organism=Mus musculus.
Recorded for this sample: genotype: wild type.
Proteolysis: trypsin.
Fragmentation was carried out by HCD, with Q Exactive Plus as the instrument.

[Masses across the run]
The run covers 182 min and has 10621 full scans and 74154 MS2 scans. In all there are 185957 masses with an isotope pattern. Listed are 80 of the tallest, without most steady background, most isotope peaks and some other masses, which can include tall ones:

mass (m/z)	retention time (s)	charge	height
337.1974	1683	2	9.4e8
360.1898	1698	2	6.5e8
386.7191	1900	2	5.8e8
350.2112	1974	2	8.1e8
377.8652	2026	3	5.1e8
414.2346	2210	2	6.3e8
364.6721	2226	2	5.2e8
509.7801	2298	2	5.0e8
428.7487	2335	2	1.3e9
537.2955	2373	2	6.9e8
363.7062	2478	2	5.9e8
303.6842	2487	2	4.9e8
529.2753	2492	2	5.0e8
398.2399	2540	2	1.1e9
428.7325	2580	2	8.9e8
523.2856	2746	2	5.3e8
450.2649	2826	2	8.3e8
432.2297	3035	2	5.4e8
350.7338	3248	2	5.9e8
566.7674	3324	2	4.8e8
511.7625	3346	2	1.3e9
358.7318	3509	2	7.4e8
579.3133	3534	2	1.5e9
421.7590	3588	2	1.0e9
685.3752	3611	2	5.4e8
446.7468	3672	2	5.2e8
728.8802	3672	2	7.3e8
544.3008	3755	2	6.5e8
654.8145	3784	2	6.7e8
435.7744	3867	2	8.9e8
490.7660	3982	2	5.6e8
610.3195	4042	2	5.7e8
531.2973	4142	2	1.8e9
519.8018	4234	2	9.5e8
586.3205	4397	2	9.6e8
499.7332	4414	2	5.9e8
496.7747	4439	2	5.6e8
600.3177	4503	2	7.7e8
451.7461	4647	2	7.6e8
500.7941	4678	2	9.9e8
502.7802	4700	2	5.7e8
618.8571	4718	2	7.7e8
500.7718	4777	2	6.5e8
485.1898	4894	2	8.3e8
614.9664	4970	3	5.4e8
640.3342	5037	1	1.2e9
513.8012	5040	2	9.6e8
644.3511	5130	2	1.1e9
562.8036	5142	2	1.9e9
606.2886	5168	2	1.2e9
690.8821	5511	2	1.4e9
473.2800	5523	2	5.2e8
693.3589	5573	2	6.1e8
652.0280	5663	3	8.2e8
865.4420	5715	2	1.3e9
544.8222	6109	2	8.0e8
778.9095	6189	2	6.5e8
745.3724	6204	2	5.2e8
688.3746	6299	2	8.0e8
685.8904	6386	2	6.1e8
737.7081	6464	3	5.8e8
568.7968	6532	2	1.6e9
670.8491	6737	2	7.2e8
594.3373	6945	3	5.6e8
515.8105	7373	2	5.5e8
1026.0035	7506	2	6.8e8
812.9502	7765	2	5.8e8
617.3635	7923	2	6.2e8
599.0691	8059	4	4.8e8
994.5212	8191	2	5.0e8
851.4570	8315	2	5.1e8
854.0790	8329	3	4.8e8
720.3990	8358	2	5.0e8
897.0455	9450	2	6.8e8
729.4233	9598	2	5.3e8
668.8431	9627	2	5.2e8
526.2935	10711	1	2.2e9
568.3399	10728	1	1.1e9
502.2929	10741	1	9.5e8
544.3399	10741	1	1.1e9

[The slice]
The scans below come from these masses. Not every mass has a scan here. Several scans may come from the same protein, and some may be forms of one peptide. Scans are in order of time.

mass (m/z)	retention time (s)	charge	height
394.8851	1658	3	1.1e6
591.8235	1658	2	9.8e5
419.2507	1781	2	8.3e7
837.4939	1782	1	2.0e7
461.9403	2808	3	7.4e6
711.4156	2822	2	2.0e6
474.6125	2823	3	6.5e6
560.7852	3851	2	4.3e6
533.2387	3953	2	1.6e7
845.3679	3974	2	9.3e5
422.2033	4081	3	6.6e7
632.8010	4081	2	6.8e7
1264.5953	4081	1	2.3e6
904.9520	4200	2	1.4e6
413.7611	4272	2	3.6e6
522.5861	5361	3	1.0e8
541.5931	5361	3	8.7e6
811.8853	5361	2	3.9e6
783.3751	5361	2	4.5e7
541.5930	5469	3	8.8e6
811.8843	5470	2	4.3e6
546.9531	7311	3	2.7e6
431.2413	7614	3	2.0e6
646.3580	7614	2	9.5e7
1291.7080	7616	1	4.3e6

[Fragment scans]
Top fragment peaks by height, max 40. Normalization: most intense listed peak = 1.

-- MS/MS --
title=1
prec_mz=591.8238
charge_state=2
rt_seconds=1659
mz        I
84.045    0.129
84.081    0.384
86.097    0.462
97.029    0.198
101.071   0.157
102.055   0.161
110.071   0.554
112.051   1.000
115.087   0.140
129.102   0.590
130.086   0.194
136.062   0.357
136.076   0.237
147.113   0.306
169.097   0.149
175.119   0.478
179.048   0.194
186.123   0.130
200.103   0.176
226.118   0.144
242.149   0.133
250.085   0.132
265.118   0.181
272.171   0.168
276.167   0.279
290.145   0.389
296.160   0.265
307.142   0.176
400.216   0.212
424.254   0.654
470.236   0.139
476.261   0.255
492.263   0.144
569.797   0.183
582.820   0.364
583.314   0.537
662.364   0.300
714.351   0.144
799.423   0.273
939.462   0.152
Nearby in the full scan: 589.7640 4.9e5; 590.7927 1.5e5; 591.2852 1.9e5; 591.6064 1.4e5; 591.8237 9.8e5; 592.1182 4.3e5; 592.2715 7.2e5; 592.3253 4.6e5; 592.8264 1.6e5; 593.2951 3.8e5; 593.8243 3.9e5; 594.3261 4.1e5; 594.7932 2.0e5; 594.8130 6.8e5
Rank 1: QALAHGLK(cam)C(cam)K - 0.90
Fragment matches: y1 +K 147.113; y2 +C(cam) 307.142; y3 +K(cam) 492.263; y5 +GL 662.364; y6 +H 799.423; y6^2 400.216; b2 +QA 200.103; y1-18 129.102; y1-17 130.086; b3-17 296.160; a1 101.071; parent-18^2 582.820; parent-17^2 583.314; imm Q-17 84.045; imm K-17 84.081; imm L/I 86.097; imm H 110.071

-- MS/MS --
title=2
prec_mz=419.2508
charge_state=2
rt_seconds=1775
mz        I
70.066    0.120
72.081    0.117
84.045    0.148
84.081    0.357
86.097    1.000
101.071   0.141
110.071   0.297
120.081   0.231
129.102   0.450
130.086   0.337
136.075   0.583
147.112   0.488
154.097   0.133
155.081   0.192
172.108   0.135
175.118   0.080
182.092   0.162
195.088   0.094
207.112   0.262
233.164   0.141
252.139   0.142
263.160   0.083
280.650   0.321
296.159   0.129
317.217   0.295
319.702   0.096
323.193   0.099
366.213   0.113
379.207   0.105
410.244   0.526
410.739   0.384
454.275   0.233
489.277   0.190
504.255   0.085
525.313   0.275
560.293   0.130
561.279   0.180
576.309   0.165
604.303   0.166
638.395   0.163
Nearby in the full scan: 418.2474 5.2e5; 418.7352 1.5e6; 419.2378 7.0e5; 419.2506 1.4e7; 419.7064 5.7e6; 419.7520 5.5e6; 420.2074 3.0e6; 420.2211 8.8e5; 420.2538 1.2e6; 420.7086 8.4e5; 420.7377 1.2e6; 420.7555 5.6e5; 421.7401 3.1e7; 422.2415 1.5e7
Relative to scan 1, the neutral mass is about 345.15 Da lighter. The peaks in common include that scan's y1. Moved by the same mass: that scan's y5 to 317.217 (y3 here), y6 to 454.275 (y4 here).
Rank 1: QALAHGLK - 0.99
Fragment matches: y1 +K 147.112; y3 +GL 317.217; y4 +H 454.275; y5 +A 525.313; y5^2 263.160; y6 +L 638.395; y6^2 319.702; y1-18 129.102; y1-17 130.086; b2-18 182.092; b3-17 296.159; b4-18 366.213; b5-17 504.255; b5-18^2 252.139; b6-18 560.293; b6-17 561.279; b6-18^2 280.650; a1 101.071; a2 172.108; parent-18^2 410.244; parent-17^2 410.739; internal HG 195.088; internal LAHG 379.207; imm Q-17 84.045; imm K-17 84.081; imm L/I 86.097; imm H 110.071

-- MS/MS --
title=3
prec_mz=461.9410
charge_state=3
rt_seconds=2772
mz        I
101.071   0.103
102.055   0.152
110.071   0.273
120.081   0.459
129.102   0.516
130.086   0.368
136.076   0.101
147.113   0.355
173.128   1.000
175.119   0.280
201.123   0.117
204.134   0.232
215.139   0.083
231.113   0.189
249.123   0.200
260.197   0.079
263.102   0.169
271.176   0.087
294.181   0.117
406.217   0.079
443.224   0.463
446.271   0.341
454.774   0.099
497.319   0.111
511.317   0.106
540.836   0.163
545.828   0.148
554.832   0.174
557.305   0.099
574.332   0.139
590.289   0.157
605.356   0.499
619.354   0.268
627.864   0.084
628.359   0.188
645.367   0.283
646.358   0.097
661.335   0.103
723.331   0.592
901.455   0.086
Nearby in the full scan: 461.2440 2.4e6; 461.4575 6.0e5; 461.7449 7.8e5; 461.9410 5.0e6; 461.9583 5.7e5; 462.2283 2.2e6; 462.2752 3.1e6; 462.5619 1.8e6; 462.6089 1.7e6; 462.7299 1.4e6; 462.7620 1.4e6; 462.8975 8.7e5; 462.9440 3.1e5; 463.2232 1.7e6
Rank 1: (cam)-RLNRPLTLSEK - 0.30
Fragment matches: y1 +K 147.113; b7^2 454.774; b8^2 +L 511.317; b9^2 +S 554.832; b10^2 +E 619.354; y1-18 129.102; y1-17 130.086; b9-18^2 545.828; imm E 102.055

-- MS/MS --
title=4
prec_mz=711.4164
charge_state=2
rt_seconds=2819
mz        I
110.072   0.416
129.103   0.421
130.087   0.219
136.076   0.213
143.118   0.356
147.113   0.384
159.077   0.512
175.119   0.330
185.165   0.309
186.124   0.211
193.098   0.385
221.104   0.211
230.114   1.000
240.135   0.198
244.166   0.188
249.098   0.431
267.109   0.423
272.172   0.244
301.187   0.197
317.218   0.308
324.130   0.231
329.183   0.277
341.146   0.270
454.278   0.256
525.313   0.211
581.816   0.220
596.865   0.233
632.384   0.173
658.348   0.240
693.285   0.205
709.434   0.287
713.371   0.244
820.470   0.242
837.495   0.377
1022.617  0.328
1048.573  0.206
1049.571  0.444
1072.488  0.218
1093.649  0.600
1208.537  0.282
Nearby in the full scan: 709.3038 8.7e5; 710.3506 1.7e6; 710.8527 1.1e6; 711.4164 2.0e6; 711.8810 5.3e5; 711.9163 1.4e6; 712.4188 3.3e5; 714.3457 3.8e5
Relative to scan 2, the neutral mass is about 584.33 Da heavier. Recurring here: scan 2's y1, y3, y4 and y5.
Rank 1: SAAVAK(cam)QALAHGLK - 0.90
Fragment matches: y1 +K 147.113; y3 +GL 317.218; y4 +H 454.278; y5 +A 525.313; y7 +AL 709.434; y8 +Q 837.495; y9 +K(cam) 1022.617; y10 +A 1093.649; y11^2 +V 596.865; y12^2 +A 632.384; b2 +SA 159.077; b3 +A 230.114; b4 +V 329.183; b12^2 581.816; y1-18 129.103; y1-17 130.087; y8-17 820.470; a4 301.187; imm H 110.072

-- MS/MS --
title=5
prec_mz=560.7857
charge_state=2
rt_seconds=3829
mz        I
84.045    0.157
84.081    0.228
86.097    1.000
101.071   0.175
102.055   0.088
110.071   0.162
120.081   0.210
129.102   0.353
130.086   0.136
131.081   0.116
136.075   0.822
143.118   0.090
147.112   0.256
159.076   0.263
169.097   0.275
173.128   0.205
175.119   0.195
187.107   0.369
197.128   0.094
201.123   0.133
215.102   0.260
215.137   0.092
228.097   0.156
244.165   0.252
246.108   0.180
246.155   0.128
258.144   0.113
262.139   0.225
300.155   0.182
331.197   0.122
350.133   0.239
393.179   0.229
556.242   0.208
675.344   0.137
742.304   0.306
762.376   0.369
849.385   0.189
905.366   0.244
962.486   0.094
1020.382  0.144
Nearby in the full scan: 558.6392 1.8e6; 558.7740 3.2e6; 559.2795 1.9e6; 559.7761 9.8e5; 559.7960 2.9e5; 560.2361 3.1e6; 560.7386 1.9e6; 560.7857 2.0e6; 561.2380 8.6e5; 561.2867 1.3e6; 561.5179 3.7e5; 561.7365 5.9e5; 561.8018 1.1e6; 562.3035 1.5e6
Rank 1: TGSLSGWTSPK - 0.99
Fragment matches: y1 +K 147.112; y2 +P 244.165; y3 +S 331.197; y6 +GWT 675.344; y7 +S 762.376; y9 +SL 962.486; b2 +TG 159.076; b3 +S 246.108; y1-18 129.102; y1-17 130.086; b3-18 228.097; a2 131.081; internal GSL 258.144; imm K-17 84.081; imm L/I 86.097

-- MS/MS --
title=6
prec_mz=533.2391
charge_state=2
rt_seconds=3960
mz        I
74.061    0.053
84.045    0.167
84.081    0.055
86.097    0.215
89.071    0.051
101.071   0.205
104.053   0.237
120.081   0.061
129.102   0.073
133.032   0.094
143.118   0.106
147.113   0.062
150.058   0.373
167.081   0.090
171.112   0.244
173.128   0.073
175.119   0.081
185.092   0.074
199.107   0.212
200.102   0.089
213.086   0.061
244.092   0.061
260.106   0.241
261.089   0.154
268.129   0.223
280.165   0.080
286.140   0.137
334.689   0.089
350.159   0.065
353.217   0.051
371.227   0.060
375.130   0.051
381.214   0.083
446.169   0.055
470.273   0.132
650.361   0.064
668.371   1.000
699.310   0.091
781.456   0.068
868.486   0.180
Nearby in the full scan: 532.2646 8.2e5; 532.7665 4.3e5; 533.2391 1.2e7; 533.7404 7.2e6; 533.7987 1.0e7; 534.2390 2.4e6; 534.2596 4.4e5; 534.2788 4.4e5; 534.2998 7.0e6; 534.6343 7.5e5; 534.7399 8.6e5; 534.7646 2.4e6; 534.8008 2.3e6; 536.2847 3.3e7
Rank 1: VAMQDATAQM - 0.60
Fragment matches: y1 +M 150.058; b2 +VA 171.112; y2-18 260.106; y2-17 261.089; b7-18 699.310; a2 143.118; internal MQD 375.130; internal AMQD 446.169; imm T 74.061; imm Q-17 84.045; imm Q 101.071; imm M 104.053

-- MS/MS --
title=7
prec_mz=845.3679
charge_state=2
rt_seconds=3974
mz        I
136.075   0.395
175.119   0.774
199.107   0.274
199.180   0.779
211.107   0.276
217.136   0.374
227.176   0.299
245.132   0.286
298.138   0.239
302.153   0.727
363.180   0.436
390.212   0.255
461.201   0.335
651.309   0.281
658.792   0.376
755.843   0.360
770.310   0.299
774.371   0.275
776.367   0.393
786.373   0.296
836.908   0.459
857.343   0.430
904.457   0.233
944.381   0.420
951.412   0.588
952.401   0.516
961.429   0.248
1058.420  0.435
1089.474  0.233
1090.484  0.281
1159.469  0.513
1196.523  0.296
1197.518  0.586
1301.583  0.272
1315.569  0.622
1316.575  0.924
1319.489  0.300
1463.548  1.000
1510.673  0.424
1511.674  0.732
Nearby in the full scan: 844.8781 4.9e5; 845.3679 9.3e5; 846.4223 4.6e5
Rank 1: LIGSC(cam)TNSSYEDMGR - 0.99
Fragment matches: y1 +R 175.119; y3 +MG 363.180; y6 +YED 770.310; y7 +S 857.343; y8 +S 944.381; y9 +N 1058.420; y10 +T 1159.469; y11 +C(cam) 1319.489; y13 +GS 1463.548; b2 +LI 227.176; a2 199.180; imm Y 136.075

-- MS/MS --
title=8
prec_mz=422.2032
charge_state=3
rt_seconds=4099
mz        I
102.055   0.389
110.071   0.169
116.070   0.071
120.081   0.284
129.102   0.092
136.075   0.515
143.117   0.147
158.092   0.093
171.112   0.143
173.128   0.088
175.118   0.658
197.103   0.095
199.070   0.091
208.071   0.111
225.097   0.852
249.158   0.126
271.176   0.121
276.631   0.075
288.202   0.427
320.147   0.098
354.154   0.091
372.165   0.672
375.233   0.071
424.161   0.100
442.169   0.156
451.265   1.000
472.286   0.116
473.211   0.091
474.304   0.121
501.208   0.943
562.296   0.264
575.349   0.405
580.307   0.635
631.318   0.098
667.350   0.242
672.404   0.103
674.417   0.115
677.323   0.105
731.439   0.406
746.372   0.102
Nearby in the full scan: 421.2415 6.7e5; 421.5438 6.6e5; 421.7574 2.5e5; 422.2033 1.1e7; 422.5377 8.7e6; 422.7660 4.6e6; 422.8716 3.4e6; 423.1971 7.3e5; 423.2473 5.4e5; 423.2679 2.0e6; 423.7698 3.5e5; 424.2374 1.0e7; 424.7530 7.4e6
Rank 1: SHFEPSEYIR - 0.99
Fragment matches: y1 +R 175.118; y2 +I 288.202; y3 +Y 451.265; y4 +E 580.307; b2 +SH 225.097; b3 +F 372.165; b4 +E 501.208; y1-17 158.092; y2-17 271.176; y4-18 562.296; b3-18 354.154; a2 197.103; a4 473.211; imm E 102.055; imm H 110.071; imm F 120.081; imm Y 136.075

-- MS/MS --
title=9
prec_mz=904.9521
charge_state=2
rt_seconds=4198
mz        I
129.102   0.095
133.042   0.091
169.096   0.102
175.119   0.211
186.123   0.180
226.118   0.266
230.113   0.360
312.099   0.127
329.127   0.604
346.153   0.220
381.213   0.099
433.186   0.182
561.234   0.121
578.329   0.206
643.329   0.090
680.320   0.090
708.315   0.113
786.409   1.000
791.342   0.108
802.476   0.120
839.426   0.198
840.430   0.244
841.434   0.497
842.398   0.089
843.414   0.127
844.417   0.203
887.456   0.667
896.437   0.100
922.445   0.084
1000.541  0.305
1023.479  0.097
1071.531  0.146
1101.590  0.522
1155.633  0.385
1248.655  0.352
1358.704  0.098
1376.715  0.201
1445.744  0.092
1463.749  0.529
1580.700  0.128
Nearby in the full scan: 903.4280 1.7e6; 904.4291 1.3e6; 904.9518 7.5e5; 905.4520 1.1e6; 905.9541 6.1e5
Rank 1: C(cam)K(cam)SQFTITPGSEQIR - 0.45; alternatively (cam)-C(cam)KSQFTITPGSEQIR - 0.30
Positional isomers that this scan does not fully resolve.
Fragment matches, taking the likeliest candidate: y1 +R 175.119; y7 786.409; y8 +T 887.456; y9 +I 1000.541; y10 +T 1101.590; y11 +F 1248.655; y12 +Q 1376.715; y13 +S 1463.749; b2 +C(cam)K(cam) 346.153; b3 +S 433.186; b5 +QF 708.315; b7 +TI 922.445; y12-18 1358.704; y13-18 1445.744; b2-17 329.127; b6-18 791.342; a1 133.042; a5 680.320; parent-17^2 896.437

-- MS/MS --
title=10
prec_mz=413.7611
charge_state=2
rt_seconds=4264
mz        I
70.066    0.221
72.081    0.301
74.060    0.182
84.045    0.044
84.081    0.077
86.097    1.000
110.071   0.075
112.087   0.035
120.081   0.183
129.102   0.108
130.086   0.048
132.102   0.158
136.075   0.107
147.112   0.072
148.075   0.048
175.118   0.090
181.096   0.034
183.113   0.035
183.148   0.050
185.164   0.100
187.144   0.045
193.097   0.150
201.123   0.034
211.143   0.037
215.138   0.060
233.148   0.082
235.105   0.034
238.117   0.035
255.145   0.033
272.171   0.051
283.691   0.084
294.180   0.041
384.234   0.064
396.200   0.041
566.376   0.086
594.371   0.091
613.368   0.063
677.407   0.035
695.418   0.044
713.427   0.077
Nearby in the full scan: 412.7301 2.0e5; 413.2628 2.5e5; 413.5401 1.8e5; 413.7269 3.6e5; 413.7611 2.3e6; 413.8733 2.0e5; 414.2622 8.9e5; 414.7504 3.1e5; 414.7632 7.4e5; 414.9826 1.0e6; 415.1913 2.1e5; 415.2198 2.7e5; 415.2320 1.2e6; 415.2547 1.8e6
Rank 1: LNRPLTL - 0.90
Fragment matches: y1 +L 132.102; y2 +T 233.148; y6 713.427; b3 +LNR 384.234; b5 +PL 594.371; b6 +T 695.418; y2-18 215.138; b6-18 677.407; a5 566.376; internal PL-28 183.148; internal PL 211.143; imm P 70.066; imm T 74.060; imm L/I 86.097; imm R-17 112.087

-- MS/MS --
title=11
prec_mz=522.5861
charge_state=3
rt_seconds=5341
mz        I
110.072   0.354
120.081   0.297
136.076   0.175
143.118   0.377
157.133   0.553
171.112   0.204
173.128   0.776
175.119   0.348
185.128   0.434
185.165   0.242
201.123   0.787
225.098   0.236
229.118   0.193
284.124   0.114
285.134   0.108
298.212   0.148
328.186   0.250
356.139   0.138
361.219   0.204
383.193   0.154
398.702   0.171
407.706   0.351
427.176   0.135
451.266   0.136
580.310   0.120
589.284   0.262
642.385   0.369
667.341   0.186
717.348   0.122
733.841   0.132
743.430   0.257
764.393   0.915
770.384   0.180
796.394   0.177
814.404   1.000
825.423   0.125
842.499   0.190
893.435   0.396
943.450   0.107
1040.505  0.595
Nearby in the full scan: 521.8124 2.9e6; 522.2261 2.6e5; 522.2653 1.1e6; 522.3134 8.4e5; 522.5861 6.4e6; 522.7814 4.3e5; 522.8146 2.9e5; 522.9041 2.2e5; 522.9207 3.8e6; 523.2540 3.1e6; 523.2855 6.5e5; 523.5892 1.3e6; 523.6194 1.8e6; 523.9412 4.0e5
Against scan 8, the neutral mass is about 301.15 Da heavier. Shared peaks include that scan's y1, y3 and y4.
Rank 1: VAMSHFEPSEYIR - 0.99
Fragment matches: y1 +R 175.119; y3 +YI 451.266; y4 +E 580.310; y5 +S 667.341; y6 +P 764.393; y7 +E 893.435; y8 +F 1040.505; y9^2 +H 589.284; y12^2 +AMS 733.841; b2 +VA 171.112; a2 143.118; internal MSH 356.139; internal AMSH 427.176; imm H 110.072; imm F 120.081; imm Y 136.076

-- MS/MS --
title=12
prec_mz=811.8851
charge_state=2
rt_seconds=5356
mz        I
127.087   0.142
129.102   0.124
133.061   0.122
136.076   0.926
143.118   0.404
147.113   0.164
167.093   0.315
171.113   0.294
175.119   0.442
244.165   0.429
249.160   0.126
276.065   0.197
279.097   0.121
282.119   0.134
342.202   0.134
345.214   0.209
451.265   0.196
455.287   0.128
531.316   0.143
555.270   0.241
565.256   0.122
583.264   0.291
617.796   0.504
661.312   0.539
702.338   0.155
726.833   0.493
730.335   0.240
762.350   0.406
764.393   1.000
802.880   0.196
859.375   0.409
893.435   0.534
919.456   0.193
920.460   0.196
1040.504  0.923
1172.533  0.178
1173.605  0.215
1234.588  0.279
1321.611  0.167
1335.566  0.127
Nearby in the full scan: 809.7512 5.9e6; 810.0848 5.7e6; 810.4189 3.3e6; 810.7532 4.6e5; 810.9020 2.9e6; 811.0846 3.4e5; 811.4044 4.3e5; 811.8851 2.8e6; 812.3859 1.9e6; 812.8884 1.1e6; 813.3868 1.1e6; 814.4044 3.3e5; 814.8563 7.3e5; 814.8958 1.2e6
Compared with scan 11, the neutral mass is about 57.02 Da heavier. Shared peaks include scan 11's b2, y1, y3, y6, y7 and y8. Moved by the same mass, divided by the ion's charge: that scan's y9^2 to 617.796, y12^2 to 762.350.
Rank 1: VAMSH(cam)FEPSEYIR - 0.90
Fragment matches: y1 +R 175.119; y3 +YI 451.265; y6 +PSE 764.393; y7 +E 893.435; y8 +F 1040.504; y9 +H(cam) 1234.588; y9^2 617.796; y10 +S 1321.611; y10^2 661.312; y11^2 +M 726.833; y12^2 +A 762.350; b2 +VA 171.113; b5 +MSH(cam) 583.264; b6 +F 730.335; b7 +E 859.375; b11 1335.566; b5-18 565.256; a2 143.118; a5 555.270; a6 702.338; parent-18^2 802.880; internal SH(cam) 282.119; imm Y 136.076

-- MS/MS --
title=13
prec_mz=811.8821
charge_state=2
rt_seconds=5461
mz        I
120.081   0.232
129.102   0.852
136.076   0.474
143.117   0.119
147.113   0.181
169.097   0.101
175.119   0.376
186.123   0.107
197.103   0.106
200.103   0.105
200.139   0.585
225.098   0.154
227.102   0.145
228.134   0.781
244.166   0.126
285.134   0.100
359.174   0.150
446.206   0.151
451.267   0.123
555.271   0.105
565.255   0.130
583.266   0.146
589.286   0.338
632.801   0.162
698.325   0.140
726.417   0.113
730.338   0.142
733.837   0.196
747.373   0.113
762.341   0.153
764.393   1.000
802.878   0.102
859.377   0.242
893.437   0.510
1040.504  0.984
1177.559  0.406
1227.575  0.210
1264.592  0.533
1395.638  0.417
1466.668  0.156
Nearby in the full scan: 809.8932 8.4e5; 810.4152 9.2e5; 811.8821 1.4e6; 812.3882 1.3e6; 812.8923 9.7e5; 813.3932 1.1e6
The same precursor as scan 12, but 2 min later. A modification may sit on another residue here, which would move the fragments between the two sites. Recurring here: scan 12's b5, b6, b7, y1, y3, y6, y7 and y8.
Rank 1: (cam)-VAMSHFEPSEYIR - 0.85
Fragment matches: y1 +R 175.119; y3 +YI 451.267; y6 +PSE 764.393; y7 +E 893.437; y8 +F 1040.504; y9 +H 1177.559; y9^2 589.286; y10 +S 1264.592; y10^2 632.801; y11 +M 1395.638; y11^2 698.325; y12 +A 1466.668; y12^2 733.837; b2 +(cam)-VA 228.134; b3 +M 359.174; b4 +S 446.206; b5 +H 583.266; b6 +F 730.338; b7 +E 859.377; y6-17 747.373; b5-18 565.255; a1 129.102; a2 200.139; a5 555.271; parent-18^2 802.878; internal SH-28 197.103; internal SH 225.098; internal EP 227.102; internal HF 285.134; imm F 120.081; imm Y 136.076

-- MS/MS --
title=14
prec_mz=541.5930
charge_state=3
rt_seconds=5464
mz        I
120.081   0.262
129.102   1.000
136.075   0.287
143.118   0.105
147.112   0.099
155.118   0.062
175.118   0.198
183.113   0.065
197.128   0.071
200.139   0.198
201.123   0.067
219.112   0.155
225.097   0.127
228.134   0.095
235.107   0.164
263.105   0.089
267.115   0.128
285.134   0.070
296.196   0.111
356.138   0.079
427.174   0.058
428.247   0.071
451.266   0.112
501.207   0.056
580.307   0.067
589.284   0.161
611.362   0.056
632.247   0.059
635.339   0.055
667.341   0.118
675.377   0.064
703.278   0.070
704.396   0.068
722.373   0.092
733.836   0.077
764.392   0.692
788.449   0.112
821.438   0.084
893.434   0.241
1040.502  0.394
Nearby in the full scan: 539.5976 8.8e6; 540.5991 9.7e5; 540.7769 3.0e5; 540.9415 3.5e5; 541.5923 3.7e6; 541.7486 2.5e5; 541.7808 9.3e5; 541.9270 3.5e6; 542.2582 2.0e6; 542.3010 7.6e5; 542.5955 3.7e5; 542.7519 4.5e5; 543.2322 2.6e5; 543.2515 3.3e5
Same neutral mass as scan 12, at another charge, but 2 min later. A modification may sit on another residue here, which would move the fragments between the two sites. Shared peaks include that scan's y1, y3, y6, y7 and y8.
Rank 1: (cam)-VAMSHFEPSEYIR - 0.85
Fragment matches: y1 +R 175.118; y3 +YI 451.266; y4 +E 580.307; y5 +S 667.341; y6 +P 764.392; y7 +E 893.434; y8 +F 1040.502; y9^2 +H 589.284; y12^2 +AMS 733.836; b2 +(cam)-VA 228.134; a1 129.102; a2 200.139; internal SH 225.097; internal HF 285.134; internal MSH 356.138; internal AMSH 427.174; internal SHFE 501.207; imm F 120.081; imm Y 136.075

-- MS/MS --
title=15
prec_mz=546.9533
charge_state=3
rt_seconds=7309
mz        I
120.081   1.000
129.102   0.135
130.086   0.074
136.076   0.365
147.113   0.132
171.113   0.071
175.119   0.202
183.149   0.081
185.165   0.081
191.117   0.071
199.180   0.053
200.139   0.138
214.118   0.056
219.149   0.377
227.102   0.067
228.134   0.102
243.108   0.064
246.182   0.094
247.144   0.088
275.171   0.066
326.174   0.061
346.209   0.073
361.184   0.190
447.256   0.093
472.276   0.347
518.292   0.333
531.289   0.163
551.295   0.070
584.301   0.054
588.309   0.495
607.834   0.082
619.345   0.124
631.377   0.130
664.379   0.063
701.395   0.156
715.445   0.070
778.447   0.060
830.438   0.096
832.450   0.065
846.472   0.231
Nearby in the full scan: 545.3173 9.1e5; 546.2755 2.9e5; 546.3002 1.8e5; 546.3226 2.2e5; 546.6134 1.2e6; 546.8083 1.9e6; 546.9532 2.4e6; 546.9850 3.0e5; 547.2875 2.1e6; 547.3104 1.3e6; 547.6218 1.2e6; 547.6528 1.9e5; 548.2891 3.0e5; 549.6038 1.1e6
Rank 1: INQEVYNFLATAGAK - 0.99
Fragment matches: y1 +K 147.113; y3 +GA 275.171; y4 +A 346.209; y5 +T 447.256; y6 +A 518.292; y7 +L 631.377; y8 +F 778.447; b2 +IN 228.134; b5 +QEV 584.301; y1-18 129.102; y1-17 130.086; a2 200.139; internal NQ 243.108; imm F 120.081; imm Y 136.076

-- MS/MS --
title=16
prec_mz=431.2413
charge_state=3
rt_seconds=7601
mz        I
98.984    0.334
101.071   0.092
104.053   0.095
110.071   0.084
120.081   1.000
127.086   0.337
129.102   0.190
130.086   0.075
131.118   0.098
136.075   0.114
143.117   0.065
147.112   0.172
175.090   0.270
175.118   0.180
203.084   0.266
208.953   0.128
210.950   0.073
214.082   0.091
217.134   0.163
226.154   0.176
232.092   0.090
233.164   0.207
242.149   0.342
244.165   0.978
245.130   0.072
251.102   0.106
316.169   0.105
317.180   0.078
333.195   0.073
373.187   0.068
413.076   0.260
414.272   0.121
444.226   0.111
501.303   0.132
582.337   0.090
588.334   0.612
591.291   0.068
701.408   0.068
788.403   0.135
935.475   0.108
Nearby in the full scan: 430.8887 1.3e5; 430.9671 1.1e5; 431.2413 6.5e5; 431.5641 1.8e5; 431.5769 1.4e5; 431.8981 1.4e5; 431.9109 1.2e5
Rank 1: AMLQFISSGLPK - 0.99
Fragment matches: y1 +K 147.112; y2 +P 244.165; y4 +GL 414.272; y5 +S 501.303; y6 +S 588.334; y7 +I 701.408; b2 +AM 203.084; b3 +L 316.169; b4 +Q 444.226; b5 +F 591.291; b9 935.475; y1-18 129.102; y1-17 130.086; y2-18 226.154; y5-18^2 242.149; a2 175.090; internal SSG-18 214.082; internal SSG 232.092; internal ML 245.130; internal MLQ 373.187; imm Q 101.071; imm M 104.053; imm F 120.081

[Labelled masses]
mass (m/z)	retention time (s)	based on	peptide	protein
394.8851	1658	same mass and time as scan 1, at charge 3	QALAHGLK(cam)C(cam)K	Aco2
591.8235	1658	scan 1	QALAHGLK(cam)C(cam)K	Aco2
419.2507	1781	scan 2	QALAHGLK	Aco2
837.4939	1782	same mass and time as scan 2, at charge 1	QALAHGLK	Aco2
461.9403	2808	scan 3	(cam)-RLNRPLTLSEK (only a guess)	Aco2, if the peptide is right
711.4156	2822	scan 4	SAAVAK(cam)QALAHGLK	Aco2
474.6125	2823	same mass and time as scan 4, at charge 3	SAAVAK(cam)QALAHGLK	Aco2
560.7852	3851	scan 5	TGSLSGWTSPK	Aco2
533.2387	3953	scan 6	VAMQDATAQM (uncertain)	Aco2, if the peptide is right
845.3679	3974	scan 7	LIGSC(cam)TNSSYEDMGR	Aco2
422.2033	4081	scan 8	SHFEPSEYIR	Aco2
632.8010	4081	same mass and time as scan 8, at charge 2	SHFEPSEYIR	Aco2
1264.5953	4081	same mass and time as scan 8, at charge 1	SHFEPSEYIR	Aco2
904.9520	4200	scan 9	C(cam)K(cam)SQFTITPGSEQIR (only a guess)	Aco2, if the peptide is right
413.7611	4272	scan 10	LNRPLTL	Aco2
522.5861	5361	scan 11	VAMSHFEPSEYIR	Aco2
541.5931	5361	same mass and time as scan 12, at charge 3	VAMSH(cam)FEPSEYIR	Aco2
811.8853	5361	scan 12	VAMSH(cam)FEPSEYIR	Aco2
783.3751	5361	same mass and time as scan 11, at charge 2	VAMSHFEPSEYIR	Aco2
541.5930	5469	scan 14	(cam)-VAMSHFEPSEYIR	Aco2
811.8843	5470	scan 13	(cam)-VAMSHFEPSEYIR	Aco2
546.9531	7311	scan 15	INQEVYNFLATAGAK	Aco2
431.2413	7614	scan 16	AMLQFISSGLPK	Aco2
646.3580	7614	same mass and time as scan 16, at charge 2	AMLQFISSGLPK	Aco2
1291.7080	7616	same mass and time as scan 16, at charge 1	AMLQFISSGLPK	Aco2

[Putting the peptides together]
- Scans 1, 2, 4, 5, 7, 8, 10, 11, 12, 13, 14, 15 and 16: 10 peptides of Aconitate hydratase, mitochondrial (Aco2, Q99KI0). These scans cover residues 32-44, 59-65, 106-117, 146-160, 235-245 and 381-411 of its 780 residues. Scans 3, 6 and 9 may belong here too.